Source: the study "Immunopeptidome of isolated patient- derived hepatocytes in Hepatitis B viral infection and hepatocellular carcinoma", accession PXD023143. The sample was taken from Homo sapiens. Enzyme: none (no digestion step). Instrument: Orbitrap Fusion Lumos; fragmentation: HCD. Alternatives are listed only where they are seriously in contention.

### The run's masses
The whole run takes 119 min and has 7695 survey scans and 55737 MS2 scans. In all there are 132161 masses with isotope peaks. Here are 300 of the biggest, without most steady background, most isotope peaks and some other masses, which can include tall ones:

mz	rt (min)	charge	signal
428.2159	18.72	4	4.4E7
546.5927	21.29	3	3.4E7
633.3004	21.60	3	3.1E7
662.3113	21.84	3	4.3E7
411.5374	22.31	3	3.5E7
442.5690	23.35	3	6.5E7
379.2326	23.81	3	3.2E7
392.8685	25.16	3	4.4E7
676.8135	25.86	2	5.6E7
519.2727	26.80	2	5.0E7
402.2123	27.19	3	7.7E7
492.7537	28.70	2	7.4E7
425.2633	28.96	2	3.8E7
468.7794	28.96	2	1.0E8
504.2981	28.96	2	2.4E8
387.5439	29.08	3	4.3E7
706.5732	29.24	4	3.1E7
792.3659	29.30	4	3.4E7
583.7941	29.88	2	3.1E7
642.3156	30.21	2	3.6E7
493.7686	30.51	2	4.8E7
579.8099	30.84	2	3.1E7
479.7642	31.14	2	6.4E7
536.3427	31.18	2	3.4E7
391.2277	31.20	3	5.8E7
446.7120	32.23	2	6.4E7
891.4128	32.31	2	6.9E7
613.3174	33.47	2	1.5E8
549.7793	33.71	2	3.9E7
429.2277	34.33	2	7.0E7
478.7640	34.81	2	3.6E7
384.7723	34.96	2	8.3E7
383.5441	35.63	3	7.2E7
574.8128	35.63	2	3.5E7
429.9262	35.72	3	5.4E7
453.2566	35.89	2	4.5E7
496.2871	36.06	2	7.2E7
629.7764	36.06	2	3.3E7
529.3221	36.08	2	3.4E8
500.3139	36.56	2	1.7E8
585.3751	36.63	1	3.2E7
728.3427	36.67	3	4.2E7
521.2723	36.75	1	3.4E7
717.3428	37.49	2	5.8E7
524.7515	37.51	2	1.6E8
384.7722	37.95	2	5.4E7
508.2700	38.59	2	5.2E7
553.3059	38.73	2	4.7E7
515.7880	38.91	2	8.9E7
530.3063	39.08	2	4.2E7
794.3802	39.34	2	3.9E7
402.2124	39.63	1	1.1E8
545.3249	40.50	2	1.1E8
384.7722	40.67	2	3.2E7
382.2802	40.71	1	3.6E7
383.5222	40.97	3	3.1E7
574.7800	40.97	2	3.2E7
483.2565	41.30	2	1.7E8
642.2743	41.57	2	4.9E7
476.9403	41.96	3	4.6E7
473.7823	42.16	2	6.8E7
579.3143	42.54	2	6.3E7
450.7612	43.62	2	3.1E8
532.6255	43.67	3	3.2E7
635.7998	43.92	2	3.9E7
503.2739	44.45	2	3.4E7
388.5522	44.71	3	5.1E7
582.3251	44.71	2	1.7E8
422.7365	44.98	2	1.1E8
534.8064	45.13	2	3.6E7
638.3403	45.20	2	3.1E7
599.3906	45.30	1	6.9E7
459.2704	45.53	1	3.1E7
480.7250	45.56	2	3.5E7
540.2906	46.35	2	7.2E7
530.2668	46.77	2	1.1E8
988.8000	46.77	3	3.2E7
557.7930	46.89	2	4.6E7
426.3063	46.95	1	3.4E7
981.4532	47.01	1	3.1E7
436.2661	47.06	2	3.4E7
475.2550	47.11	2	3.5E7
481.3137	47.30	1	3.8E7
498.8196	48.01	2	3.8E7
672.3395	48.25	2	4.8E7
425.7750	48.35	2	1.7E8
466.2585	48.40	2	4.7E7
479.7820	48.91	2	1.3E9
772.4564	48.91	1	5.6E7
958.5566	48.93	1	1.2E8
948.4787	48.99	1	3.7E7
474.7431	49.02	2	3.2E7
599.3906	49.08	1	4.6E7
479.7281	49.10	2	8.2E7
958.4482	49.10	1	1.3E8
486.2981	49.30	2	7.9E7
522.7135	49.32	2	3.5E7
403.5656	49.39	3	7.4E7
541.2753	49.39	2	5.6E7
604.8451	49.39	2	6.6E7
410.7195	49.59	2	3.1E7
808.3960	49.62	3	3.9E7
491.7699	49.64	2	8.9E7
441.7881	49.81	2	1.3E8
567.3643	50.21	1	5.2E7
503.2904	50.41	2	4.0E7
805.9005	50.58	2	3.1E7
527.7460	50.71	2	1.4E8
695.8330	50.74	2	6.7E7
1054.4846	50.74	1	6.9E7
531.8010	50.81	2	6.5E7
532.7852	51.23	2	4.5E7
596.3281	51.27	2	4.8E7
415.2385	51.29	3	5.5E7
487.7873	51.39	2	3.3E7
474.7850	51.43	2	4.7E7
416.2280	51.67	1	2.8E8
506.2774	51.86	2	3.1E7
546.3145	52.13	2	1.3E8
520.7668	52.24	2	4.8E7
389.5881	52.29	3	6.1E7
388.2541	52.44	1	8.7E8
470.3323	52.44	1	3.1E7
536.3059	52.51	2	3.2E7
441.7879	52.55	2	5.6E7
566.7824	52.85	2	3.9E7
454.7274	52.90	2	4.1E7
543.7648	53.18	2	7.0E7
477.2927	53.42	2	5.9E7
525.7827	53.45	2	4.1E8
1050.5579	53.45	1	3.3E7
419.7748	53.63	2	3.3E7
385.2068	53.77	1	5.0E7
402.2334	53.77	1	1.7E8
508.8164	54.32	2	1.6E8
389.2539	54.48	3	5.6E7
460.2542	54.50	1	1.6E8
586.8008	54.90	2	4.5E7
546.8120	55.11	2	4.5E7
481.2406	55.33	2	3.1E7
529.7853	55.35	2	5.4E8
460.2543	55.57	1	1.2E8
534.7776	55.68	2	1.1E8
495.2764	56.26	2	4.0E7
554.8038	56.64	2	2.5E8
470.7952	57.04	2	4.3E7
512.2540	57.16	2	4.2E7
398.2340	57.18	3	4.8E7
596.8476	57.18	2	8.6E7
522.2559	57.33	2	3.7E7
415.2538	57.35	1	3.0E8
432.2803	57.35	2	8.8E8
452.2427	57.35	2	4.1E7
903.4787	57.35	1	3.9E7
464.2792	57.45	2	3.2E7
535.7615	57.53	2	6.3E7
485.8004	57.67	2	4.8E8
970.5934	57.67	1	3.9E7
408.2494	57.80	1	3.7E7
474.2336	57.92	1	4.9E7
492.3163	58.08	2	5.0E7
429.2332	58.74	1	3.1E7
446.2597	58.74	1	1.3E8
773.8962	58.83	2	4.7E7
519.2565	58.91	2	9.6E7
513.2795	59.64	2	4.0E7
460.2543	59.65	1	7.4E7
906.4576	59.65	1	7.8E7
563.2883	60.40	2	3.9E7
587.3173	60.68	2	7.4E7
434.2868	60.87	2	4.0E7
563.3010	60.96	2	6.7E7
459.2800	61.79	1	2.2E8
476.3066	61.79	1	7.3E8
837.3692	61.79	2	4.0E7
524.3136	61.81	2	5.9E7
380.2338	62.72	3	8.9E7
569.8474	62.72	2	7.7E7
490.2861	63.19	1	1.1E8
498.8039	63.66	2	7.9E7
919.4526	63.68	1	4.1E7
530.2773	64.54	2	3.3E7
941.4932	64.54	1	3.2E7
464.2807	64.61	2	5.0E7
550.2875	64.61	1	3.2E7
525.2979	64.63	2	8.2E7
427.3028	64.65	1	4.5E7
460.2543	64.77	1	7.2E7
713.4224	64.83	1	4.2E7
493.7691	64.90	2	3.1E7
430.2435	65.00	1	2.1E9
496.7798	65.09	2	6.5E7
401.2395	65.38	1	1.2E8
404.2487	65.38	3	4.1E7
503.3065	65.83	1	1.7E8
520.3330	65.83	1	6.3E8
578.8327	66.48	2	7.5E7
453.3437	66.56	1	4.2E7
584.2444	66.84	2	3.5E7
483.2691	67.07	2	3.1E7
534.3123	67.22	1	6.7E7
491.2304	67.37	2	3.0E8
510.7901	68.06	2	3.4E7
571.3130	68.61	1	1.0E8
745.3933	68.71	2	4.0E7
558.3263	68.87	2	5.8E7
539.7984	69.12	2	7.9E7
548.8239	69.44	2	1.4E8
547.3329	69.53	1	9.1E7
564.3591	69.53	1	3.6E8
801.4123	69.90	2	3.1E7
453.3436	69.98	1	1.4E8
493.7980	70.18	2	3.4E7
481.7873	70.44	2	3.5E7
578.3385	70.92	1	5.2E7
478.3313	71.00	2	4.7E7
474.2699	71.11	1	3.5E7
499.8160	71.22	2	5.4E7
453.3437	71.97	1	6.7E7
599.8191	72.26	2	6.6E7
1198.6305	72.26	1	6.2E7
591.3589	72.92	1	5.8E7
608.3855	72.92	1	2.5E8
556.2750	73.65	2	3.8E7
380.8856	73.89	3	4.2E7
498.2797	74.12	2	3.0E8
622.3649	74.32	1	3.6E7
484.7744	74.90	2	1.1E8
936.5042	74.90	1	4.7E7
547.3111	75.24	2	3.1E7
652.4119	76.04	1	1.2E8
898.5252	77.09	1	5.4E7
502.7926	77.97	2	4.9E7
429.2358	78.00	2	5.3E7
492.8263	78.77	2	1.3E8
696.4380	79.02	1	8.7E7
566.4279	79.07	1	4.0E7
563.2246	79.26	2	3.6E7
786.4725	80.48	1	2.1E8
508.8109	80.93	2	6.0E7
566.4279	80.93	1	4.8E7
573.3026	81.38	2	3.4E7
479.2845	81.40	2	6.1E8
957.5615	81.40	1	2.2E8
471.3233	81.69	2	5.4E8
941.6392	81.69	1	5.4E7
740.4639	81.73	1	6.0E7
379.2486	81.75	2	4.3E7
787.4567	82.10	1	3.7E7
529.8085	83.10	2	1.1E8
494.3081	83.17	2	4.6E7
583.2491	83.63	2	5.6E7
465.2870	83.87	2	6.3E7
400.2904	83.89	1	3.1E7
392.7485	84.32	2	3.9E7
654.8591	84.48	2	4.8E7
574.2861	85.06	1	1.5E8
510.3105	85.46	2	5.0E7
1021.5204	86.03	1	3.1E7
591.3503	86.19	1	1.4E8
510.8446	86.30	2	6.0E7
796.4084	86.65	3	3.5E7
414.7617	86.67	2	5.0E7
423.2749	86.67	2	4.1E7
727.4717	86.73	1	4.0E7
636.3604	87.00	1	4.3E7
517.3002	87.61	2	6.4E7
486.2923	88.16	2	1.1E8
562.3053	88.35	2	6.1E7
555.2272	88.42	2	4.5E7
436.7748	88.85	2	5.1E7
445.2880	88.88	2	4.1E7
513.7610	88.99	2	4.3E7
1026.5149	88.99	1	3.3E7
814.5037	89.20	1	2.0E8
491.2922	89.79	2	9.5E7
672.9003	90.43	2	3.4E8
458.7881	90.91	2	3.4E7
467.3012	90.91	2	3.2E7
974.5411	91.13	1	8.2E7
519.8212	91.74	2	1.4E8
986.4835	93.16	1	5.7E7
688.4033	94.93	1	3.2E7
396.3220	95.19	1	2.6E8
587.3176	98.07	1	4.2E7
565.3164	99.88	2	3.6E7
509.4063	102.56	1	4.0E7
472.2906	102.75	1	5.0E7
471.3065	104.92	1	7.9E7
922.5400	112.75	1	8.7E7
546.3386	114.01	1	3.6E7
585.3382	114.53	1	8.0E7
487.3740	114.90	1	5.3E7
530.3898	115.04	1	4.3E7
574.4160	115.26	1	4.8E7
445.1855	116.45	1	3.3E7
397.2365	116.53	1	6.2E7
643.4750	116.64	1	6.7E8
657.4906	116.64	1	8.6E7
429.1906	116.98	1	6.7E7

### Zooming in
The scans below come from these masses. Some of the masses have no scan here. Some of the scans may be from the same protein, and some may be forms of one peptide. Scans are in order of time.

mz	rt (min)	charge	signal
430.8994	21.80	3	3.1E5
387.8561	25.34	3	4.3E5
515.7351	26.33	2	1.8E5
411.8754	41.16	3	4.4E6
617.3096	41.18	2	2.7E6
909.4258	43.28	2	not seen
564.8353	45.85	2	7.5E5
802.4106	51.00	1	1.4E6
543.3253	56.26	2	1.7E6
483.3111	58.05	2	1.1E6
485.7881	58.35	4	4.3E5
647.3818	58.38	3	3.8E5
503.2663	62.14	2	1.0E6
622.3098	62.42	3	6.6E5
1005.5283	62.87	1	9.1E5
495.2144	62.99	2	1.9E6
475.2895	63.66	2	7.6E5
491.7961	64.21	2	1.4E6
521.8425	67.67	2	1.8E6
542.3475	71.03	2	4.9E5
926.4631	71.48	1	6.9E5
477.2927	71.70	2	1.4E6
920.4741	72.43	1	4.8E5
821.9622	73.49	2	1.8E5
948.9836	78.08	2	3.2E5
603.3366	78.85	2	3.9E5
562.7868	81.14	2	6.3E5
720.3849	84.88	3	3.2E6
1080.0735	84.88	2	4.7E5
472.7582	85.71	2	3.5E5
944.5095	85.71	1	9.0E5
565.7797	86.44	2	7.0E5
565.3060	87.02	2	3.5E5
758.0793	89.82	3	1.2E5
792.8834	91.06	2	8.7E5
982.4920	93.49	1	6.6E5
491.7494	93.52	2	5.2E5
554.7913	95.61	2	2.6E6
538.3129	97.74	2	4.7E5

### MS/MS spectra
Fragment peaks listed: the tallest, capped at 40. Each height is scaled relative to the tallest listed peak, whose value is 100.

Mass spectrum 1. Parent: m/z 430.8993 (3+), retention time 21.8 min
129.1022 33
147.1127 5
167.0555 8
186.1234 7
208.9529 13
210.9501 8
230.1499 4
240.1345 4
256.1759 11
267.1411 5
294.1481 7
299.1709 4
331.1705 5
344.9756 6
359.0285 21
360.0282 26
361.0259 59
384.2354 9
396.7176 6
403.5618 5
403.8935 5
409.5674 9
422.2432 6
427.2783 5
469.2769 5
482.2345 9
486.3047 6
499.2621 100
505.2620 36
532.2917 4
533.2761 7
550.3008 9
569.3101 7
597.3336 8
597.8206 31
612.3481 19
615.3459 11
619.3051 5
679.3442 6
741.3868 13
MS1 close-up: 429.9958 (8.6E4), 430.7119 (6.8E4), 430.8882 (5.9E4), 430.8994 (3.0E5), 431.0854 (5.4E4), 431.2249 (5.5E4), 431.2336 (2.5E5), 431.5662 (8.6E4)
Likeliest peptide: RVQDLEQKM(+15.99)K
ID confidence: 99%
Close rivals: none close
Protein: Signal transducer and activator of transcription 3 (STAT3, P40763)
Fragment annotation: {"147.11": "y1", "294.15": "y2", "422.24": "y3", "550.30": "y4", "679.34": "y5", "396.72": "y6^2+", "256.18": "b2", "384.24": "b3", "499.26": "b4", "612.35": "b5", "741.39": "b6", "129.10": "y1-H2O", "230.15": "y2-CH4SO", "486.30": "y4-CH4SO", "532.29": "y4-H2O", "533.28": "y4-NH3", "267.14": "y4-NH3^2+", "615.35": "y5-CH4SO", "331.17": "y5-H2O^2+", "482.23": "b4-NH3", "409.57": "p-CH4SO^3+"}

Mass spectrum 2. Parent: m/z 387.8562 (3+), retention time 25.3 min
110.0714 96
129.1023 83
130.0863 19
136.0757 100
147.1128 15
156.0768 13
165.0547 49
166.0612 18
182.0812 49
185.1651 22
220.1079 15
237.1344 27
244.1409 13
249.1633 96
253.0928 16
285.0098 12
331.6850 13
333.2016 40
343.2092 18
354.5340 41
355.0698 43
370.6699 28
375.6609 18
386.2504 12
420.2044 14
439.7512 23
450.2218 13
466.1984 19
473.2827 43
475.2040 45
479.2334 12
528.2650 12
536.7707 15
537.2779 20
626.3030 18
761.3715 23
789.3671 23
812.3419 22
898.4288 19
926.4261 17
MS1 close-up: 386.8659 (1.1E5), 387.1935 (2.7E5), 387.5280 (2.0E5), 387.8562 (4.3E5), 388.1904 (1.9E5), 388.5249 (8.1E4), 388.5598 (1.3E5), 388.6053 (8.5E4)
Likeliest peptide: IVHDNKDGTY
ID confidence: 90%
Close rivals: none close
Protein: Filamin-B (FLNB, O75369)
Fragment annotation: {"182.08": "y1", "812.34": "y7", "475.20": "y8^2+", "466.20": "y8-H2O^2+", "185.17": "a2", "110.07": "imm. H", "136.08": "imm. Y"}

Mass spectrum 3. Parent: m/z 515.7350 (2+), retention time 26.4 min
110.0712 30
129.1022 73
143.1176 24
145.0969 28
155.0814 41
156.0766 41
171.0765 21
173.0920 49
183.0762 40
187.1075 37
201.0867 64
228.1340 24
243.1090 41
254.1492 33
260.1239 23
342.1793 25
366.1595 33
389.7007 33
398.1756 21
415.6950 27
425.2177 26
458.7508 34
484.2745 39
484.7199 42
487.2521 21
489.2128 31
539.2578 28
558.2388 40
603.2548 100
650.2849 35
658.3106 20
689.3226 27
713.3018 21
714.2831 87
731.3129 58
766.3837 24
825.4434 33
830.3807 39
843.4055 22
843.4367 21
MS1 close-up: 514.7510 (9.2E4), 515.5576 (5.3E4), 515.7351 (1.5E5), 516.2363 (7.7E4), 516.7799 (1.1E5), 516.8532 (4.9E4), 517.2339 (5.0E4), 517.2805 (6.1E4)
Likeliest peptide: EAVQNM(+15.99)VSH
ID confidence: 99%
Close rivals: none close
Protein: Interleukin enhancer-binding factor 3 (ILF3, Q12906)
Fragment annotation: {"156.08": "y1", "243.11": "y2", "342.18": "y3", "489.21": "y4", "603.25": "y5", "731.31": "y6", "366.16": "y6^2+", "830.38": "y7", "415.70": "y7^2+", "201.09": "b2", "539.26": "y5-CH4SO", "713.30": "y6-H2O", "714.28": "y6-NH3", "766.38": "y7-CH4SO", "183.08": "b2-H2O", "173.09": "a2", "187.11": "internal VS", "228.13": "internal VQ", "110.07": "imm. H"}

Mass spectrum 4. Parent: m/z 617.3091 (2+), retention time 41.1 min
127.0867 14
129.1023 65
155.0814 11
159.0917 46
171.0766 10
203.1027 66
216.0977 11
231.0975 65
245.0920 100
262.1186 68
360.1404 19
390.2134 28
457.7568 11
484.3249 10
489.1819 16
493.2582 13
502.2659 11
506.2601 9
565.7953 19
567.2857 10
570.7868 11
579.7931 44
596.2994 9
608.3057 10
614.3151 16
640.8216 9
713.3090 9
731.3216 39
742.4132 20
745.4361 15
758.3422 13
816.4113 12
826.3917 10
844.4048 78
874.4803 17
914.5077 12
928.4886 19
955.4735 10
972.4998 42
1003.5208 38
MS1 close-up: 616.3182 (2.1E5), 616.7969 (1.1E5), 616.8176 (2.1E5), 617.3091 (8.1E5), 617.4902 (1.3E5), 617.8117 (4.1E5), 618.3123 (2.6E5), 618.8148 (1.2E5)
Likeliest peptide: TEEEKNIKWG
ID confidence: 99%
Close rivals: none close
Protein: Elongation factor Tu, mitochondrial (TUFM, P49411)
Fragment annotation: {"262.12": "y2", "390.21": "y3", "745.44": "y6", "874.48": "y7", "1003.52": "y8", "502.27": "y8^2+", "231.10": "b2", "360.14": "b3", "489.18": "b4", "731.32": "b6", "844.40": "b7", "972.50": "b8", "579.79": "b9^2+", "493.26": "y8-H2O^2+", "713.31": "b6-H2O", "826.39": "b7-H2O", "955.47": "b8-NH3", "570.79": "b9-H2O^2+", "203.10": "a2", "816.41": "a7", "608.31": "p-H2O^2+", "484.32": "internal KNIK", "159.09": "imm. W"}

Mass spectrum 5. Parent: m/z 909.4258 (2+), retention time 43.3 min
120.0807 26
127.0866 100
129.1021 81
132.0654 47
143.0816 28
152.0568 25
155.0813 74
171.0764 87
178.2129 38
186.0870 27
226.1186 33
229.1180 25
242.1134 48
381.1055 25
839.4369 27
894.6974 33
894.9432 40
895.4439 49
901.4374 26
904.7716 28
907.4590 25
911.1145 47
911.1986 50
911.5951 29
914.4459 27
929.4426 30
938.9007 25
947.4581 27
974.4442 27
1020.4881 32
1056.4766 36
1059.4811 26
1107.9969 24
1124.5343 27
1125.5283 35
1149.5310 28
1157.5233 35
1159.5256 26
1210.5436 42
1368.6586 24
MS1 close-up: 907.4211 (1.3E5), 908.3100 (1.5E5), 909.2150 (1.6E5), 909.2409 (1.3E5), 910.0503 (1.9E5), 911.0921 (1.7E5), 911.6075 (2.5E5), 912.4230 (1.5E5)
Likeliest peptide: unknown

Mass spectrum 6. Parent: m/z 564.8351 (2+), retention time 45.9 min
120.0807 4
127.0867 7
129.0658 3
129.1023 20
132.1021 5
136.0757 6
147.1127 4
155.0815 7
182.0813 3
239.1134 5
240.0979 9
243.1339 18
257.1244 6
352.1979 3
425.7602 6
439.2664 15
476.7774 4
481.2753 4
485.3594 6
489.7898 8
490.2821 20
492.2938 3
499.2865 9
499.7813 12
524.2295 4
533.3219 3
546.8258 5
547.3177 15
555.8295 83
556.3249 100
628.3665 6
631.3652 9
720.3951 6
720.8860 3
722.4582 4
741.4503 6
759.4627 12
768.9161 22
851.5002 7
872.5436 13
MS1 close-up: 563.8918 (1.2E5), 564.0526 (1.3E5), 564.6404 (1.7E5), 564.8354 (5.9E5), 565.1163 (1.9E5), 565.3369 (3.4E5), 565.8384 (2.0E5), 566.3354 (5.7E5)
Likeliest peptide: QQLKKLEEL
ID confidence: 50%
Close rivals: QQIKKLEEL 50%
I/L variants: identical fragment masses.
Protein: Signal transducer and activator of transcription 3 (STAT3, P40763) (or a close relative)
Fragment annotation (top candidate): {"132.10": "y1", "631.37": "y5", "759.46": "y6", "872.54": "y7", "257.12": "b2", "499.29": "b8^2+", "243.13": "y2-H2O", "741.45": "y6-H2O", "492.29": "y8-NH3^2+", "239.11": "b2-H2O", "240.10": "b2-NH3", "352.20": "b3-H2O", "481.28": "b4-NH3", "722.46": "b6-NH3", "851.50": "b7-NH3", "425.76": "b7-H2O^2+", "490.28": "b8-H2O^2+", "555.83": "p-H2O^2+", "556.32": "p-NH3^2+"}

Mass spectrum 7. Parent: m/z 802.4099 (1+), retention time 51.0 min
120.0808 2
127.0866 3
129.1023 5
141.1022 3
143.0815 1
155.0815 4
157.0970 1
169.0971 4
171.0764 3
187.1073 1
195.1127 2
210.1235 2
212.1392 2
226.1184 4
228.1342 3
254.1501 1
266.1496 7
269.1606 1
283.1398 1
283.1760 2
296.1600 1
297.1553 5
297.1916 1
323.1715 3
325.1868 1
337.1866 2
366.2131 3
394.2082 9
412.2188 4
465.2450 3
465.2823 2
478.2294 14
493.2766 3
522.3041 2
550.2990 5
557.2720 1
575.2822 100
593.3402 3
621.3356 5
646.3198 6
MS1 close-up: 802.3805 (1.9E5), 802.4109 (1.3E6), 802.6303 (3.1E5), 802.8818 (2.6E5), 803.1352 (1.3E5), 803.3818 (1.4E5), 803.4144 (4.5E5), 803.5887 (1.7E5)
Likeliest peptide: GVAPPAGAY
ID confidence: 99%
Close rivals: none close
Protein: Schlafen family member 5 (SLFN5, Q08AF3)
Fragment annotation: {"478.23": "y5", "575.28": "y6", "646.32": "y7", "157.10": "b2", "228.13": "b3", "325.19": "b4", "493.28": "b6", "550.30": "b7", "621.34": "b8", "129.10": "a2", "297.19": "a4", "465.28": "a6", "522.30": "a7", "593.34": "a8", "141.10": "internal AP-CO", "169.10": "internal AP", "195.11": "internal PP", "226.12": "internal PAG", "266.15": "internal APP", "297.16": "internal PAGA", "323.17": "internal PPAG", "337.19": "internal APPA", "394.21": "internal PPAGA"}

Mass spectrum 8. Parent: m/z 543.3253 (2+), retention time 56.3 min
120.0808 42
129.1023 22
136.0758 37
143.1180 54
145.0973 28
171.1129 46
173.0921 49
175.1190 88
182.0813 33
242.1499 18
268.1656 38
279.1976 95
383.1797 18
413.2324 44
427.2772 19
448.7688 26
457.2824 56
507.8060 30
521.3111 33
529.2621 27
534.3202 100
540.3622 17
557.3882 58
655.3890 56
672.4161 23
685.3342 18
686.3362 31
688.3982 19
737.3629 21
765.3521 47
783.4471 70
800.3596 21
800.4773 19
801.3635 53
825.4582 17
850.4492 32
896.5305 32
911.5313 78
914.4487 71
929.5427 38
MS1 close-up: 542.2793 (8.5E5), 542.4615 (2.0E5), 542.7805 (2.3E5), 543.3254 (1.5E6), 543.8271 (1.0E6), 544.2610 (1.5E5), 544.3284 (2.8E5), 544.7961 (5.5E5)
Likeliest peptide: ATLQDIIRR
ID confidence: 99%
Close rivals: none close
Protein: Glycogen phosphorylase, liver form (PYGL, P06737) (or a close relative)
Fragment annotation: {"175.12": "y1", "557.39": "y4", "279.20": "y4^2+", "672.42": "y5", "800.48": "y6", "457.28": "y7^2+", "507.81": "y8^2+", "173.09": "b2", "529.26": "b5", "911.53": "b8", "427.28": "y3-NH3", "540.36": "y4-NH3", "655.39": "y5-NH3", "783.45": "y6-NH3", "896.53": "y7-NH3", "448.77": "y7-NH3^2+", "268.17": "b3-H2O", "145.10": "a2", "534.32": "p-H2O^2+", "242.15": "internal LQ"}

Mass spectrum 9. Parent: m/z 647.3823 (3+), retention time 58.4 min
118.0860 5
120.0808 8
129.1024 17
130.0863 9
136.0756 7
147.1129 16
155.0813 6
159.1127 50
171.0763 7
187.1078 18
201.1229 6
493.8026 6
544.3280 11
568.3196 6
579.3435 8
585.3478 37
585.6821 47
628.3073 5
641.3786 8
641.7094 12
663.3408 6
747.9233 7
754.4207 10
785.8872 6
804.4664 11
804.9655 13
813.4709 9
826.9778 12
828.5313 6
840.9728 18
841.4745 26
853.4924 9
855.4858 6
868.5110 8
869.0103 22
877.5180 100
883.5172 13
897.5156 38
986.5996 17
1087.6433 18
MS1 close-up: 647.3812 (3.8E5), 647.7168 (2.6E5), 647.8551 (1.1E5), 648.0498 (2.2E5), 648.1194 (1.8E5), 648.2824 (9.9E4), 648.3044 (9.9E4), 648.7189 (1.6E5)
Likeliest peptide: SVPGRGTVVTGTLERGILK
ID confidence: 90%
Close rivals: none close
Protein: Elongation factor Tu, mitochondrial (TUFM, P49411)
Fragment annotation: {"147.11": "y1", "828.53": "y7", "986.60": "y9", "493.80": "y9^2+", "1087.64": "y10", "544.33": "y10^2+", "877.52": "y17^2+", "187.11": "b2", "754.42": "b8", "853.49": "b9", "840.97": "b17^2+", "897.52": "b18^2+", "129.10": "y1-H2O", "130.09": "y1-NH3", "585.35": "y11-NH3^2+", "868.51": "y17-H2O^2+", "869.01": "y17-NH3^2+", "159.11": "a2", "641.38": "p-H2O^3+", "641.71": "p-NH3^3+", "155.08": "internal PG", "201.12": "internal TV", "568.32": "internal PGRGTV", "841.47": "b17^2+ iso1"}

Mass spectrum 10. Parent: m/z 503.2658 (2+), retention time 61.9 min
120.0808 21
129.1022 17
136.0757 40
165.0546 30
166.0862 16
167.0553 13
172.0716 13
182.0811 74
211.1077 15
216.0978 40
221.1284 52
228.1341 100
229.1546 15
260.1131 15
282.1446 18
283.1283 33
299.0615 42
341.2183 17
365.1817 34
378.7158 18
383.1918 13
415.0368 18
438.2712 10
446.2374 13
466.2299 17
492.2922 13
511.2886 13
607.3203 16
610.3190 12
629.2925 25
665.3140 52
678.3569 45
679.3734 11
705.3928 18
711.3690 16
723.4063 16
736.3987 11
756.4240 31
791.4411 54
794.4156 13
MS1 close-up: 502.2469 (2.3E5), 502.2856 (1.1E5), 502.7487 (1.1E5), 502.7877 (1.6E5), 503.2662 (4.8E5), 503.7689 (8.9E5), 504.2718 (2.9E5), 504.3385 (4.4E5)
Likeliest peptide: VQIPPSTTY
ID confidence: 99%
Close rivals: none close
Protein: Interleukin enhancer-binding factor 3 (ILF3, Q12906)
Fragment annotation: {"182.08": "y1", "283.13": "y2", "665.31": "y6", "228.13": "b2", "341.22": "b3", "438.27": "b4", "723.41": "b7", "211.11": "b2-NH3", "705.39": "b7-H2O", "282.14": "internal PPS", "383.19": "internal PPST", "136.08": "imm. Y"}
Likely co-fragmented peptide: SQIADVARF, charge 2, m/z 503.77; its peaks: y1 166.09, b2 216.10, y4 492.29, y5 607.32, y6 678.36, y7 791.44

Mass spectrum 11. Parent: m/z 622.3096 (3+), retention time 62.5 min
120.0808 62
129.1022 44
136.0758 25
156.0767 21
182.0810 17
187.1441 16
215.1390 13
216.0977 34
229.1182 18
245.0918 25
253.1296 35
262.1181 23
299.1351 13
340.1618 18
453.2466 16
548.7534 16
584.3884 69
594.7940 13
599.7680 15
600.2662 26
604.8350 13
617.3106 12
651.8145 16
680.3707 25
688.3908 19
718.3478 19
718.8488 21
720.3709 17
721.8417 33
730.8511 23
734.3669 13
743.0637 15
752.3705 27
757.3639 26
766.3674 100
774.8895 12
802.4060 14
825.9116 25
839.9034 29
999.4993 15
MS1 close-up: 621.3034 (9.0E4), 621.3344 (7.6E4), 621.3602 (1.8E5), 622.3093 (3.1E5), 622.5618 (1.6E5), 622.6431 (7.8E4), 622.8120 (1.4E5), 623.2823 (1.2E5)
Likeliest peptide: TNTLAMTEEEKNIKWG
ID confidence: 90%
Close rivals: none close
Protein: Elongation factor Tu, mitochondrial (TUFM, P49411)
Fragment annotation: {"262.12": "y2", "617.31": "y10^2+", "718.35": "y12^2+", "774.89": "y13^2+", "216.10": "b2", "802.41": "b14^2+", "299.14": "b3-H2O", "718.85": "y12^2+ iso1"}

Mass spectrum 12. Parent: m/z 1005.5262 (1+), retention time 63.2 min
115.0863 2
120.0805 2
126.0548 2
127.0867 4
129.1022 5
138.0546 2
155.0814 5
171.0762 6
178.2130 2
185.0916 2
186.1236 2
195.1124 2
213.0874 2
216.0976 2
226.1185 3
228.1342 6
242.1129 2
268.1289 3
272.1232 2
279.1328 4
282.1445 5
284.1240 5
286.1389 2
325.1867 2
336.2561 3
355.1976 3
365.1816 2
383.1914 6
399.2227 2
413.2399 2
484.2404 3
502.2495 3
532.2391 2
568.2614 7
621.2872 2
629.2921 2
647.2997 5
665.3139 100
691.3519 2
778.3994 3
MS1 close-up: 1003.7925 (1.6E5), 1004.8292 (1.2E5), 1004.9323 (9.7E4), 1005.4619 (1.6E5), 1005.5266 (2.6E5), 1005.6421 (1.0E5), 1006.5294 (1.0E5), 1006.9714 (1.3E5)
Likeliest peptide: VQIPPSTTY
ID confidence: 90%
Close rivals: none close
Protein: Interleukin enhancer-binding factor 3 (ILF3, Q12906)
Fragment annotation: {"568.26": "y5", "665.31": "y6", "778.40": "y7", "228.13": "b2", "647.30": "y6-H2O", "185.09": "internal PS", "195.11": "internal PP", "268.13": "internal PST-H2O", "282.14": "internal PPS", "286.14": "internal PST", "383.19": "internal PPST", "484.24": "internal PPSTT"}

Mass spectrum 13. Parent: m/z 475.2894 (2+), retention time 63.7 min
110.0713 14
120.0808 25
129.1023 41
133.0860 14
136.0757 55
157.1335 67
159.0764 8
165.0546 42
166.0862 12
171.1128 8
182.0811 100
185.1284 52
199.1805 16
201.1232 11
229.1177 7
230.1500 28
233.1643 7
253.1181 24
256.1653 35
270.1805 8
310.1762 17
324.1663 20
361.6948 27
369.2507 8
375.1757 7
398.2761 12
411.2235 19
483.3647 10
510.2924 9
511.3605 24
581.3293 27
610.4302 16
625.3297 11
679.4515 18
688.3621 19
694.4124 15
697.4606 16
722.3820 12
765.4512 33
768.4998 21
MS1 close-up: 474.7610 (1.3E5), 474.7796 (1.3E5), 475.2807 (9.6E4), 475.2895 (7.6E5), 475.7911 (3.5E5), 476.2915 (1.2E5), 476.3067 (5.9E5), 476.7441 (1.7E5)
Likeliest peptide: ALALAVTKY
ID confidence: 99%
Close rivals: none close
Protein: RNA-binding protein RO60 (RO60, P10155)
Fragment annotation: {"182.08": "y1", "310.18": "y2", "411.22": "y3", "510.29": "y4", "581.33": "y5", "694.41": "y6", "765.45": "y7", "185.13": "b2", "256.17": "b3", "369.25": "b4", "768.50": "b8", "157.13": "a2", "171.11": "internal AV", "201.12": "internal VT", "230.15": "internal TK", "136.08": "imm. Y"}

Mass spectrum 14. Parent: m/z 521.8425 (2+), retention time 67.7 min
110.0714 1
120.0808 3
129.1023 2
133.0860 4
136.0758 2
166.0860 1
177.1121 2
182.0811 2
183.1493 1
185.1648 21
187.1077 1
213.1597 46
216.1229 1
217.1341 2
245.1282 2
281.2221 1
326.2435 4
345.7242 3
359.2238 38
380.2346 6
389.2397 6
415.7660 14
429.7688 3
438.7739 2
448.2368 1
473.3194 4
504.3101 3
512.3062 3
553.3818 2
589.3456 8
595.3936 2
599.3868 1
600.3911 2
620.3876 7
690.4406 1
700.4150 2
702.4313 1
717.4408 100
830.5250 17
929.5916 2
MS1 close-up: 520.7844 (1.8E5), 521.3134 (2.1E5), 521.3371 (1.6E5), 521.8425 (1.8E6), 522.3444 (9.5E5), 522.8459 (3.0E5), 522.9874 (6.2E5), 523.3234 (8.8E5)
Likeliest peptide: LVIPFAVRK
ID confidence: 99%
Close rivals: none close
Protein: Filamin-B (FLNB, O75369)
Fragment annotation: {"473.32": "y4", "620.39": "y5", "717.44": "y6", "359.22": "y6^2+", "830.53": "y7", "415.77": "y7^2+", "929.59": "y8", "213.16": "b2", "326.24": "b3", "129.10": "y1-H2O", "700.42": "y6-NH3", "185.16": "a2", "217.13": "internal PF-CO", "245.13": "internal PF", "120.08": "imm. F"}

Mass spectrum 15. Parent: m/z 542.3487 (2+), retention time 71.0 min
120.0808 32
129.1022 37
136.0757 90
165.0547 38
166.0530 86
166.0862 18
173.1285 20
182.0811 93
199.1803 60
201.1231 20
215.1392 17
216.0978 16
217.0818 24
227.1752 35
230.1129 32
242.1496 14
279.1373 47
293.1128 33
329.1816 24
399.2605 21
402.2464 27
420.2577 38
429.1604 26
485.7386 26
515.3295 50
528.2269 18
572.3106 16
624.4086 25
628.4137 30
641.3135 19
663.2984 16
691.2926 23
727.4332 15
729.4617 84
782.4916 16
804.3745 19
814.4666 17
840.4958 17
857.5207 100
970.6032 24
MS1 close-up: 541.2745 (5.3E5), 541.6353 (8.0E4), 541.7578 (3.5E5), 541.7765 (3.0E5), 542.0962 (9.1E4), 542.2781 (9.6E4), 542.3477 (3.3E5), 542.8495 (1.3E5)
Likeliest peptide: ILQTLIQRV
ID confidence: 99%
Close rivals: none close
Protein: Putative Polycomb group protein ASXL2 (ASXL2, Q76L83)
Fragment annotation: {"402.25": "y3", "515.33": "y4", "628.41": "y5", "729.46": "y6", "857.52": "y7", "970.60": "y8", "227.18": "b2", "840.50": "y7-NH3", "420.26": "y7-H2O^2+", "199.18": "a2"}

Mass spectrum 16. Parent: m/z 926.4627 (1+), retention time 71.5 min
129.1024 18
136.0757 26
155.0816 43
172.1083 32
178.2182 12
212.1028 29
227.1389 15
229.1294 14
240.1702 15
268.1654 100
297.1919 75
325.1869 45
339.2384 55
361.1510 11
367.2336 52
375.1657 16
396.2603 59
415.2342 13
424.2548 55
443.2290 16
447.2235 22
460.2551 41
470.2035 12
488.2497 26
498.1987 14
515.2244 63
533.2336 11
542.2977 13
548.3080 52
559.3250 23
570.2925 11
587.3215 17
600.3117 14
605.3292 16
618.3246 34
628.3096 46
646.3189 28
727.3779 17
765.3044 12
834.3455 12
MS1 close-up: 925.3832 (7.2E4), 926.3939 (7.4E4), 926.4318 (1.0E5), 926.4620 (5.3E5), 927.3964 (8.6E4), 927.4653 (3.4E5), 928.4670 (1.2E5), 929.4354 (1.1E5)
Likeliest peptide: SAYGPGLVY
ID confidence: 99%
Close rivals: none close
Protein: Filamin-B (FLNB, O75369)
Fragment annotation: {"548.31": "y5", "605.33": "y6", "533.23": "b6", "646.32": "b7", "361.15": "b4-H2O", "515.22": "b6-H2O", "628.31": "b7-H2O", "727.38": "b8-H2O", "618.32": "a7", "212.10": "internal GPG", "268.17": "internal PGL", "325.19": "internal GPGL", "367.23": "internal PGLV", "375.17": "internal YGPG", "136.08": "imm. Y"}

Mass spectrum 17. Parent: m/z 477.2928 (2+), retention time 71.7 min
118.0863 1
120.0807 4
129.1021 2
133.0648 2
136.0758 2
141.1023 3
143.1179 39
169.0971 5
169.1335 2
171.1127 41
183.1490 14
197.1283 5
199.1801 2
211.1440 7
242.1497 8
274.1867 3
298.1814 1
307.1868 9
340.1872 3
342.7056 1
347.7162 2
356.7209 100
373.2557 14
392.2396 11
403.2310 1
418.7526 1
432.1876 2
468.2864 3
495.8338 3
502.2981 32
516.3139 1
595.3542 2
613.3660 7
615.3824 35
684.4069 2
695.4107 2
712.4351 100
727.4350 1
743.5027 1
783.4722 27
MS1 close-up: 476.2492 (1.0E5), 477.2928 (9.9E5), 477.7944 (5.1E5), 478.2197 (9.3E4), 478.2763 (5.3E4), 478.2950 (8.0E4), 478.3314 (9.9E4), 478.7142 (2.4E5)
Likeliest peptide: GLAPLEVRV
ID confidence: 99%
Close rivals: none close
Protein: Filamin-B (FLNB, O75369)
Fragment annotation: {"118.09": "y1", "274.19": "y2", "373.26": "y3", "502.30": "y4", "615.38": "y5", "712.44": "y6", "356.72": "y6^2+", "783.47": "y7", "392.24": "y7^2+", "171.11": "b2", "242.15": "b3", "418.75": "b8^2+", "695.41": "y6-NH3", "347.72": "y6-H2O^2+", "143.12": "a2", "468.29": "p-H2O^2+", "141.10": "internal AP-CO", "169.10": "internal AP", "183.15": "internal PL-CO", "211.14": "internal PL", "340.19": "internal PLE", "595.35": "internal PLEVR"}

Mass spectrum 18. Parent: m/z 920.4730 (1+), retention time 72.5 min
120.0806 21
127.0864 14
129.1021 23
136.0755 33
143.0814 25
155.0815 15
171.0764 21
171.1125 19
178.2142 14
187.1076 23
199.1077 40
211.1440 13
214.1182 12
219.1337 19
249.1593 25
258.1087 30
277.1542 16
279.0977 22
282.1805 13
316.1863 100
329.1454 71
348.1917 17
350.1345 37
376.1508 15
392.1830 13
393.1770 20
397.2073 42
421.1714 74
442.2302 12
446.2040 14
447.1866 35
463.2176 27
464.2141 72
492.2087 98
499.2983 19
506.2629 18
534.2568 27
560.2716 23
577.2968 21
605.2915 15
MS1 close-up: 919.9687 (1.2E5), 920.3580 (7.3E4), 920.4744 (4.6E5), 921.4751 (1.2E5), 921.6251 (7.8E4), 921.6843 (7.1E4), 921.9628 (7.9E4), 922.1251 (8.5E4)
Likeliest peptide: AAADYIPTV
ID confidence: 98%
Close rivals: none close
Protein: Guanine nucleotide-binding protein G(z) subunit alpha (GNAZ, P19086)
Fragment annotation: {"219.13": "y2", "316.19": "y3", "143.08": "b2", "214.12": "b3", "329.15": "b4", "492.21": "b5", "605.29": "b6", "464.21": "a5", "577.30": "a6", "258.11": "internal AAD", "350.13": "internal ADY", "392.18": "internal DYI", "421.17": "internal AADY", "463.22": "internal ADYI", "136.08": "imm. Y"}

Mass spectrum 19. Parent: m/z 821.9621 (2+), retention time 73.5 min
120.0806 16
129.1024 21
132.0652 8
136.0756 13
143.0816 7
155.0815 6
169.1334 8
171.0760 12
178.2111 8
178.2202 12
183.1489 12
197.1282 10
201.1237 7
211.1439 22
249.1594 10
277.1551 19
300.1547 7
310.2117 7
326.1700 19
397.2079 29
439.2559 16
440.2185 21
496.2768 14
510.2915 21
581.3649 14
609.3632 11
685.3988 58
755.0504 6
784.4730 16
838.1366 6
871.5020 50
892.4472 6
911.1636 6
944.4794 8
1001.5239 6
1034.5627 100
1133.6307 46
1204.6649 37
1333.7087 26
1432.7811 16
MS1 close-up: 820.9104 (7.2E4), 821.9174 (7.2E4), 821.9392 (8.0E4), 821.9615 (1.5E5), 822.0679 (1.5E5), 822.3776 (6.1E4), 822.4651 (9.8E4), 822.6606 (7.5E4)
Likeliest peptide: LPVEAVYSVPGRGTVV
ID confidence: 99%
Close rivals: none close
Protein: Elongation factor Tu, mitochondrial (TUFM, P49411)
Fragment annotation: {"685.40": "y7", "784.47": "y8", "871.50": "y9", "1034.56": "y10", "1133.63": "y11", "1204.66": "y12", "1333.71": "y13", "1432.78": "y14", "211.14": "b2", "310.21": "b3", "439.26": "b4", "510.29": "b5", "609.36": "b6", "183.15": "a2", "581.36": "a6", "155.08": "internal PG", "169.13": "internal PV-CO", "197.13": "internal PV", "201.12": "internal TV", "300.15": "internal VEA", "326.17": "internal PVE", "397.21": "internal PVEA", "496.28": "internal PVEAV", "136.08": "imm. Y"}

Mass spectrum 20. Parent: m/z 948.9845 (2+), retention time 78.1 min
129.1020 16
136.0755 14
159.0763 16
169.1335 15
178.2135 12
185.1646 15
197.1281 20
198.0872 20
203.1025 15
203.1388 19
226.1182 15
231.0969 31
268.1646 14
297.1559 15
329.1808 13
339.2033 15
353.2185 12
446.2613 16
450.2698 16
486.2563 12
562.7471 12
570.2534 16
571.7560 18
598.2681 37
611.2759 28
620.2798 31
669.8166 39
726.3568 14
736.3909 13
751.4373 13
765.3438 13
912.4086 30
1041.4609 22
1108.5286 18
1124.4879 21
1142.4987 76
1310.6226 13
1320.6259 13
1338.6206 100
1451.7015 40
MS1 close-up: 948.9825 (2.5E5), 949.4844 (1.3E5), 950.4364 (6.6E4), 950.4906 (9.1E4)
Likeliest peptide: TEFGYKGEETPVIVGSAL
ID confidence: 99%
Close rivals: none close
Protein: Elongation factor Tu, mitochondrial (TUFM, P49411)
Fragment annotation: {"203.14": "y2", "446.26": "y5", "231.10": "b2", "912.41": "b8", "1041.46": "b9", "1142.50": "b10", "571.76": "b10^2+", "620.28": "b11^2+", "1338.62": "b12", "669.82": "b12^2+", "1451.70": "b13", "329.18": "y4-H2O", "1124.49": "b10-H2O", "562.75": "b10-H2O^2+", "611.28": "b11-H2O^2+", "203.10": "a2", "1310.62": "a12", "159.08": "internal SA", "169.13": "internal PV-CO", "197.13": "internal PV", "136.08": "imm. Y"}

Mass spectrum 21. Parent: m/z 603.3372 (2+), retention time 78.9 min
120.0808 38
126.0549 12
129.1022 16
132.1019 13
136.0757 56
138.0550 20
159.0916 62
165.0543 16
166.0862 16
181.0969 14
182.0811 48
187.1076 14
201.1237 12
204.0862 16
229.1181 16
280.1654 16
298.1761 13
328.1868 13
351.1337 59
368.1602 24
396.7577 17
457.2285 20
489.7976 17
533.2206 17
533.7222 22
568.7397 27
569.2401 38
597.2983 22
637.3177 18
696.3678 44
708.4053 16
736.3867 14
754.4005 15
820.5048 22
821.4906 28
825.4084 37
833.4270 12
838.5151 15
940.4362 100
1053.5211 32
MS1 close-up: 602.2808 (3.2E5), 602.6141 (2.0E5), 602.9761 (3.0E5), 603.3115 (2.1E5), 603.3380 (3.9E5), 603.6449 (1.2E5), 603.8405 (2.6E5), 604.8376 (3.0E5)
Likeliest peptide: QQIKNILWY
ID confidence: 90%
Close rivals: none close
Protein: Ubiquitin-protein ligase E3B (UBE3B, Q7Z3V4)
Fragment annotation: {"182.08": "y1", "368.16": "y2", "838.52": "b7", "708.41": "b6-NH3", "820.50": "b7-H2O", "821.49": "b7-NH3", "136.08": "imm. Y", "159.09": "imm. W"}

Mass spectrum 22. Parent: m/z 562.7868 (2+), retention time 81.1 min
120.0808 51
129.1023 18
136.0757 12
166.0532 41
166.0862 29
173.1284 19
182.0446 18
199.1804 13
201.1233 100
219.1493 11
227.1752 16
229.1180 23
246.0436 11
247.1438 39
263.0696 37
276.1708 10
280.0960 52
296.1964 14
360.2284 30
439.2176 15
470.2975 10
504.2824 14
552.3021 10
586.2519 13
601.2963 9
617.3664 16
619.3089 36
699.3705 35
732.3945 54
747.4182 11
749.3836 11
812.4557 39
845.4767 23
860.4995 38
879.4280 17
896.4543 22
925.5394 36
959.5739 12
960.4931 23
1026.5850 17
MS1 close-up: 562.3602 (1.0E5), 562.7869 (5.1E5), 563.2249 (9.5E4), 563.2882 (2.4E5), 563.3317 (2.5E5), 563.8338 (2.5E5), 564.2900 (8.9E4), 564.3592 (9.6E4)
Likeliest peptide: DLFKDIINM(+15.99)
ID confidence: 99%
Close rivals: none close
Protein: Glycogen phosphorylase, liver form (PYGL, P06737)
Fragment annotation: {"166.05": "y1", "280.10": "y2", "749.38": "y6", "896.45": "y7", "229.12": "b2", "504.28": "b4", "619.31": "b5", "732.39": "b6", "845.48": "b7", "263.07": "y2-NH3", "879.43": "y7-NH3", "601.30": "b5-H2O", "201.12": "a2", "199.18": "internal II-CO", "227.18": "internal II", "276.17": "internal FK", "470.30": "internal KDII", "120.08": "imm. F"}
Likely co-fragmented peptide: VTIIFIYEK, charge 2, m/z 563.33; its peaks: y3 439.22, y4 552.30, y5 699.37, y6 812.46, y7 925.54, y8 1026.59

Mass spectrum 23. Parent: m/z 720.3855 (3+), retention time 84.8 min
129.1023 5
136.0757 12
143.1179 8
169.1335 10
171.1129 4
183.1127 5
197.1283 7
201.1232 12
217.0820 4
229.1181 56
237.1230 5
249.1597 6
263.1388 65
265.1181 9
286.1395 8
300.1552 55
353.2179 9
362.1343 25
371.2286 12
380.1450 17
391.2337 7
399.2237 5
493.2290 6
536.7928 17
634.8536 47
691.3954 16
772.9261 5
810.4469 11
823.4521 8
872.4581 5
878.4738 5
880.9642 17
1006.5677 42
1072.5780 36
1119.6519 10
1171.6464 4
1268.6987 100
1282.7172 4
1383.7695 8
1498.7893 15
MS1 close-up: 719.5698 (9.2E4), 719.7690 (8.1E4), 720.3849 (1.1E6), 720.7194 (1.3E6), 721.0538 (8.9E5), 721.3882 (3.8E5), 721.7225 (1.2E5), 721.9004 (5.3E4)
Likeliest peptide: LDAVDTYIPVPARDLEKPF
ID confidence: 99%
Close rivals: none close
Protein: Elongation factor Tu, mitochondrial (TUFM, P49411)
Fragment annotation: {"263.14": "y2", "391.23": "y3", "1072.58": "y9", "536.79": "y9^2+", "1171.65": "y10", "1268.70": "y11", "634.85": "y11^2+", "691.40": "y12^2+", "772.93": "y13^2+", "823.45": "y14^2+", "880.96": "y15^2+", "229.12": "b2", "300.16": "b3", "399.22": "b4", "872.46": "y15-NH3^2+", "201.12": "a2", "371.23": "a4", "143.12": "internal AV-CO", "169.13": "internal PV-CO", "171.11": "internal AV", "197.13": "internal PV", "217.08": "internal DT", "237.12": "internal TY-CO", "265.12": "internal TY", "286.14": "internal DAV", "362.13": "internal DTY-H2O", "380.15": "internal DTY", "493.23": "internal DTYI", "136.08": "imm. Y"}

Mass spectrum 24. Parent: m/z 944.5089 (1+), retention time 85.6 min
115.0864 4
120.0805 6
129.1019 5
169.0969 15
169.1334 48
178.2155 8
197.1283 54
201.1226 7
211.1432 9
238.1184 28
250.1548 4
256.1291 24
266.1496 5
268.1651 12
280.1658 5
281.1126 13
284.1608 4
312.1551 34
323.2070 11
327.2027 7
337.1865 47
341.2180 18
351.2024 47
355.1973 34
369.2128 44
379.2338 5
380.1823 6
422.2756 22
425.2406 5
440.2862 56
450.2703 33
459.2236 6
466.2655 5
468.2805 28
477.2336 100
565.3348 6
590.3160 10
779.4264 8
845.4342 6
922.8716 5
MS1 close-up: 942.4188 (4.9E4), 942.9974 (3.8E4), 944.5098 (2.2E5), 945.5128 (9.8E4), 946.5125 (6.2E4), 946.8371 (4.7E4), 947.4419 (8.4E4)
Likeliest peptide: VPASLPVDF
ID confidence: 99%
Close rivals: none close
Protein: Filamin-B (FLNB, O75369)
Fragment annotation: {"281.11": "y2", "380.18": "y3", "477.23": "y4", "590.32": "y5", "845.43": "y8", "197.13": "b2", "268.17": "b3", "355.20": "b4", "468.28": "b5", "565.33": "b6", "779.43": "b8", "459.22": "y4-H2O", "337.19": "b4-H2O", "450.27": "b5-H2O", "169.13": "a2", "327.20": "a4", "440.29": "a5", "169.10": "internal PA", "201.12": "internal SL", "211.14": "internal LP", "238.12": "internal PAS-H2O", "256.13": "internal PAS", "312.16": "internal PVD", "369.21": "internal PASL", "425.24": "internal LPVD", "466.27": "internal PASLP", "120.08": "imm. F"}

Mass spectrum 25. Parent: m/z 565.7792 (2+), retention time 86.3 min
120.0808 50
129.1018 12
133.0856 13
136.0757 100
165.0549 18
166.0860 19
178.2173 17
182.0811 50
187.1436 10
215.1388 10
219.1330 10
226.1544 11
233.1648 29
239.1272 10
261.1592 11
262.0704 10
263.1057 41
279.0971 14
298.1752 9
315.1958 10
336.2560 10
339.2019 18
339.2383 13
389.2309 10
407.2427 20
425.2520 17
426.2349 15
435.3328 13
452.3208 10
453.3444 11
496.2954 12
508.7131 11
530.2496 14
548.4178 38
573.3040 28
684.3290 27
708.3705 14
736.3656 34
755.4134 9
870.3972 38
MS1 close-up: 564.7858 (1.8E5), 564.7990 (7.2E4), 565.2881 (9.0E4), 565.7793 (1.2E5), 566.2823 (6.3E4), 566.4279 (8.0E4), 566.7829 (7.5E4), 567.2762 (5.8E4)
Likeliest peptide: SPLQFYVNY
ID confidence: 99%
Close rivals: none close
Protein: Filamin-B (FLNB, O75369)
Fragment annotation: {"182.08": "y1", "298.18": "b3", "426.23": "b4", "573.30": "b5", "736.37": "b6", "279.10": "y2-NH3", "708.37": "a6", "339.20": "internal PLQ", "120.08": "imm. F", "136.08": "imm. Y"}

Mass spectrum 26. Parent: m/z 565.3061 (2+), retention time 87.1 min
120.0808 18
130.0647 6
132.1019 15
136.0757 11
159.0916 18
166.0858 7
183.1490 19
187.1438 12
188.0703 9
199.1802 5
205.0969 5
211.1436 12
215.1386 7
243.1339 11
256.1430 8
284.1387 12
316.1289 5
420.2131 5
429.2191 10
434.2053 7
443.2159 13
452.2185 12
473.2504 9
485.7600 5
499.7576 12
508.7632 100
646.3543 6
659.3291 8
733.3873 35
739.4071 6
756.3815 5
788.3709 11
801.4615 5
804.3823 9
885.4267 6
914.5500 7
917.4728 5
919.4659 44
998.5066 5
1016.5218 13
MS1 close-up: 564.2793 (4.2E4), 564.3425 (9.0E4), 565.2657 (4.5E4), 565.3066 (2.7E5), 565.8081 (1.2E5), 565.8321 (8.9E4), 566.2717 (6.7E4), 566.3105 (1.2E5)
Likeliest peptide: LPWSKAWEL
ID confidence: 99%
Close rivals: none close
Protein: Glycogen phosphorylase, liver form (PYGL, P06737)
Fragment annotation: {"132.10": "y1", "646.35": "y5", "733.39": "y6", "919.47": "y7", "1016.52": "y8", "508.76": "y8^2+", "211.14": "b2", "998.51": "b8", "499.76": "b8^2+", "243.13": "y2-H2O", "183.15": "a2", "256.14": "internal PW-CO", "284.14": "internal PW", "316.13": "internal WE", "473.25": "internal WSKA", "756.38": "internal PWSKAW", "159.09": "imm. W"}

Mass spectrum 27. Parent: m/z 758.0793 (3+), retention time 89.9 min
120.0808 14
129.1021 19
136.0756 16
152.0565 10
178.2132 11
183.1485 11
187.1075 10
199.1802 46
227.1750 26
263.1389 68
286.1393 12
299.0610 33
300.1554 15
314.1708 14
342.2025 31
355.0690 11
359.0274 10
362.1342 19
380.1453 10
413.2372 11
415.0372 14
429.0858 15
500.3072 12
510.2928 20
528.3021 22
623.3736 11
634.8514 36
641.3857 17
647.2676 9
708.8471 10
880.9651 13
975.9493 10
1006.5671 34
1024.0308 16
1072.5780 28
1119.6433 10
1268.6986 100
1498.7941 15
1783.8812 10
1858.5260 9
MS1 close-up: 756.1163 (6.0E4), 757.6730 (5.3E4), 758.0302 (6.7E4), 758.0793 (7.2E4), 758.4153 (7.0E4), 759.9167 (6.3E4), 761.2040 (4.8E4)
Compared with scan 23, the neutral mass is about 113.08 Da heavier. The peaks in common include scan 23's y2, y9, y11, y11^2+ and y15^2+. Shifted by that mass: that scan's b2 to 342.20 (b3 here), b3 to 413.24 (b4 here).
Likeliest peptide: LLDAVDTYIPVPARDLEKPF
ID confidence: 90%
Close rivals: none close
Protein: Elongation factor Tu, mitochondrial (TUFM, P49411)
Fragment annotation: {"263.14": "y2", "1072.58": "y9", "1268.70": "y11", "634.85": "y11^2+", "880.97": "y15^2+", "227.18": "b2", "342.20": "b3", "413.24": "b4", "199.18": "a2", "286.14": "internal DAV", "300.16": "internal LDA", "362.13": "internal DTY-H2O", "380.15": "internal DTY", "120.08": "imm. F", "136.08": "imm. Y"}

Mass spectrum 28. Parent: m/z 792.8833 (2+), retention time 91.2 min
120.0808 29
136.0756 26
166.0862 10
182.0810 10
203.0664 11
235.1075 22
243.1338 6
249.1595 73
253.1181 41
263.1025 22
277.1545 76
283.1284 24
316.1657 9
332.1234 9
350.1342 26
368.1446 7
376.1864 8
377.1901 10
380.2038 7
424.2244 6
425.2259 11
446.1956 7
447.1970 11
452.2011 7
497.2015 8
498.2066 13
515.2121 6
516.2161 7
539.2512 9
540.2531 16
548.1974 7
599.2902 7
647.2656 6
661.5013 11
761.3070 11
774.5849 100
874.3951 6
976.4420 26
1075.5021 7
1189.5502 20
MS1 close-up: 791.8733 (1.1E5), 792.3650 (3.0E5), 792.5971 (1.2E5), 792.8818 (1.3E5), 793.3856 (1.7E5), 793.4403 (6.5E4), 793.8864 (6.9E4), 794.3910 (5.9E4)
Likeliest peptide: IPFAPGDYDVNITY
ID confidence: 90%
Close rivals: none close
Protein: Filamin-B (FLNB, O75369)
Fragment annotation: {"182.08": "y1", "283.13": "y2", "976.44": "b9", "1075.50": "b10", "1189.55": "b11", "120.08": "imm. F", "136.08": "imm. Y"}

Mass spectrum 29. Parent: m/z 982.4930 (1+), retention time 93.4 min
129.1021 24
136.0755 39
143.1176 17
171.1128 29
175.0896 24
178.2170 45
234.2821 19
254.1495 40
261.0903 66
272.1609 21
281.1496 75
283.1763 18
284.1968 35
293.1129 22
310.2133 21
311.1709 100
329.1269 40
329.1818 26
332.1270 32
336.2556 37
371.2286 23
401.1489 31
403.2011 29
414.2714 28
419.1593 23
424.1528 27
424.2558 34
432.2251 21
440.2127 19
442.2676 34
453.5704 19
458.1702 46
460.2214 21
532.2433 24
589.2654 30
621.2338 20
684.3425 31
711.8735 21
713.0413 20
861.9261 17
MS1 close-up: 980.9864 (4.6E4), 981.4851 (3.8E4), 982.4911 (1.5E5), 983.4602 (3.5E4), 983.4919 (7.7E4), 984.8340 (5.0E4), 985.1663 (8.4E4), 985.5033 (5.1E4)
Likeliest peptide: GLLSAMEYV
ID confidence: 99%
Close rivals: none close
Protein: Signal transducer and activator of transcription 3 (STAT3, P40763)
Fragment annotation: {"281.15": "y2", "171.11": "b2", "284.20": "b3", "371.23": "b4", "442.27": "b5", "424.26": "b5-H2O", "684.34": "b7-H2O", "143.12": "a2", "414.27": "a5", "254.15": "internal LSA-H2O", "272.16": "internal LSA", "332.13": "internal AME", "403.20": "internal LSAM", "419.16": "internal SAME", "424.15": "internal MEY", "136.08": "imm. Y"}

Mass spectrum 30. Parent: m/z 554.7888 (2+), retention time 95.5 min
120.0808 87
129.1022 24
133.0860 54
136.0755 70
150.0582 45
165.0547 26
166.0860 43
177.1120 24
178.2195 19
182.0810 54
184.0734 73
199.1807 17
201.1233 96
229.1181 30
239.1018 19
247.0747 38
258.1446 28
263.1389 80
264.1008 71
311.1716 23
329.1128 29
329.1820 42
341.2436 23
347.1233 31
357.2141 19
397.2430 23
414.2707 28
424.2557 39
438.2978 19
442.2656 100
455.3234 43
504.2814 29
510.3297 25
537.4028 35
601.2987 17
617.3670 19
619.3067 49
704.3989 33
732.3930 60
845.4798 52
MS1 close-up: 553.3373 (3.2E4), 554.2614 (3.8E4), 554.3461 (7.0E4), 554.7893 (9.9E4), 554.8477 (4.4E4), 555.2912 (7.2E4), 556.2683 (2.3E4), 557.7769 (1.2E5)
Compared with scan 22, this peptide measures about 16.00 Da lighter. The peaks in common include scan 22's b2, b4, b5, b6 and b7. Moved by the same mass: that scan's y1 to 150.06, y2 to 264.10.
Likeliest peptide: DLFKDIINM
ID confidence: 99%
Close rivals: none close
Protein: Glycogen phosphorylase, liver form (PYGL, P06737)
Fragment annotation: {"150.06": "y1", "264.10": "y2", "229.12": "b2", "504.28": "b4", "619.31": "b5", "732.39": "b6", "845.48": "b7", "247.07": "y2-NH3", "601.30": "b5-H2O", "201.12": "a2", "704.40": "a6", "357.21": "internal KDI", "120.08": "imm. F"}

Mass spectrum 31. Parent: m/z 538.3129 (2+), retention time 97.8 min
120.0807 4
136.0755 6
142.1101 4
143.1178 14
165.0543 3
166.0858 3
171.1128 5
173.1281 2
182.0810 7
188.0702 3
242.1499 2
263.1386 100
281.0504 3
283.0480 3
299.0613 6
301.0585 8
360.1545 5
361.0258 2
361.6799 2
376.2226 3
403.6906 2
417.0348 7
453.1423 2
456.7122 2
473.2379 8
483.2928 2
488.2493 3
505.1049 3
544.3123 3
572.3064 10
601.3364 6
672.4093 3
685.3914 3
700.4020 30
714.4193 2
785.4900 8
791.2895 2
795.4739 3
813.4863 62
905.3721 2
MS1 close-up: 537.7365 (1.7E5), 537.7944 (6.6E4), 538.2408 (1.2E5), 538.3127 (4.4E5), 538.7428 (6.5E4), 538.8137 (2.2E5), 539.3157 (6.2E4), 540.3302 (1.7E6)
Likeliest peptide: KPFDLVIPF
ID confidence: 99%
Close rivals: none close
Protein: Filamin-B (FLNB, O75369)
Fragment annotation: {"166.09": "y1", "263.14": "y2", "376.22": "y3", "488.25": "b4", "601.34": "b5", "700.40": "b6", "813.49": "b7", "685.39": "y6-H2O", "795.47": "b7-H2O", "672.41": "a6", "785.49": "a7", "360.15": "internal PFD", "473.24": "internal PFDL", "572.31": "internal PFDLV", "120.08": "imm. F"}

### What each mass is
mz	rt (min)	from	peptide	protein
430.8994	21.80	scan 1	RVQDLEQKM(+15.99)K	STAT3
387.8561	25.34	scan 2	IVHDNKDGTY	FLNB
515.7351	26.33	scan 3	EAVQNM(+15.99)VSH	ILF3
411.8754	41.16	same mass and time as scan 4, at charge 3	TEEEKNIKWG	TUFM
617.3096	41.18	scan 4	TEEEKNIKWG	TUFM
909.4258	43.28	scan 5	no label	-
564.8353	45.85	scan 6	QQLKKLEEL (I or L uncertain)	STAT3 (or a close relative)
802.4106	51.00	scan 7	GVAPPAGAY	SLFN5
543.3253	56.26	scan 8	ATLQDIIRR	PYGL (or a close relative)
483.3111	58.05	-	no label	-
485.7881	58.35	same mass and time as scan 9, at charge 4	SVPGRGTVVTGTLERGILK	TUFM
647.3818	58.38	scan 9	SVPGRGTVVTGTLERGILK	TUFM
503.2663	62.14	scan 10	VQIPPSTTY	ILF3
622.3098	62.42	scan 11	TNTLAMTEEEKNIKWG	TUFM
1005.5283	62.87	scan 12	VQIPPSTTY	ILF3
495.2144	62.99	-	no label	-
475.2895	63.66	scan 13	ALALAVTKY	RO60
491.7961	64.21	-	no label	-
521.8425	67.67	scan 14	LVIPFAVRK	FLNB
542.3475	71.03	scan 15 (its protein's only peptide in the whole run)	ILQTLIQRV	ASXL2 (rests on one peptide)
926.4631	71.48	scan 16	SAYGPGLVY	FLNB
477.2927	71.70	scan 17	GLAPLEVRV	FLNB
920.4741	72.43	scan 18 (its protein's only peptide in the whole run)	AAADYIPTV	GNAZ (rests on one peptide)
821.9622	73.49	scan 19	LPVEAVYSVPGRGTVV	TUFM
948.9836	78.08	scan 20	TEFGYKGEETPVIVGSAL	TUFM
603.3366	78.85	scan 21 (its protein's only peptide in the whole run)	QQIKNILWY	UBE3B (rests on one peptide)
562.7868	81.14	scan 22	DLFKDIINM(+15.99)	PYGL
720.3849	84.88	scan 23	LDAVDTYIPVPARDLEKPF	TUFM
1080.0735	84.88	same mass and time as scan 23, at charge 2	LDAVDTYIPVPARDLEKPF	TUFM
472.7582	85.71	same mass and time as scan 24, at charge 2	VPASLPVDF	FLNB
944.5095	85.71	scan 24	VPASLPVDF	FLNB
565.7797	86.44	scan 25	SPLQFYVNY	FLNB
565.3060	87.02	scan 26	LPWSKAWEL	PYGL
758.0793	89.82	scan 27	LLDAVDTYIPVPARDLEKPF	TUFM
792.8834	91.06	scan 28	IPFAPGDYDVNITY	FLNB
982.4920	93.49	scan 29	GLLSAMEYV	STAT3
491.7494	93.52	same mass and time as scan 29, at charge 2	GLLSAMEYV	STAT3
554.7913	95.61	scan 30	DLFKDIINM	PYGL
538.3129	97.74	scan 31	KPFDLVIPF	FLNB

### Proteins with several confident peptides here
- Scans 1, 6 and 29: 3 peptides of Signal transducer and activator of transcription 3 (STAT3, P40763). These scans cover residues 154-163, 223-231 and 279-287 of its 770 residues. 1 of the peptides could also come from a close relative.
- Scans 2, 14, 16, 17, 24, 25, 28 and 31: 8 peptides of Filamin-B (FLNB, O75369). These scans cover residues 1388-1401, 1451-1459, 1532-1540, 1567-1576, 1745-1757, 1810-1818 and 1825-1833 of its 2602 residues.
- Scans 3, 10 and 12: 2 peptides of Interleukin enhancer-binding factor 3 (ILF3, Q12906). These scans cover residues 29-37 and 357-365 of its 894 residues.
- Scans 4, 9, 11, 19, 20, 23 and 27: 7 peptides of Elongation factor Tu, mitochondrial (TUFM, P49411). These scans cover residues 207-224, 242-261, 263-288 and 440-455 of its 455 residues.
- Scans 8, 22, 26 and 30: 3 peptides of Glycogen phosphorylase, liver form (PYGL, P06737). These scans cover residues 303-311, 360-368 and 757-765 of its 847 residues. 1 of the peptides could also come from a close relative.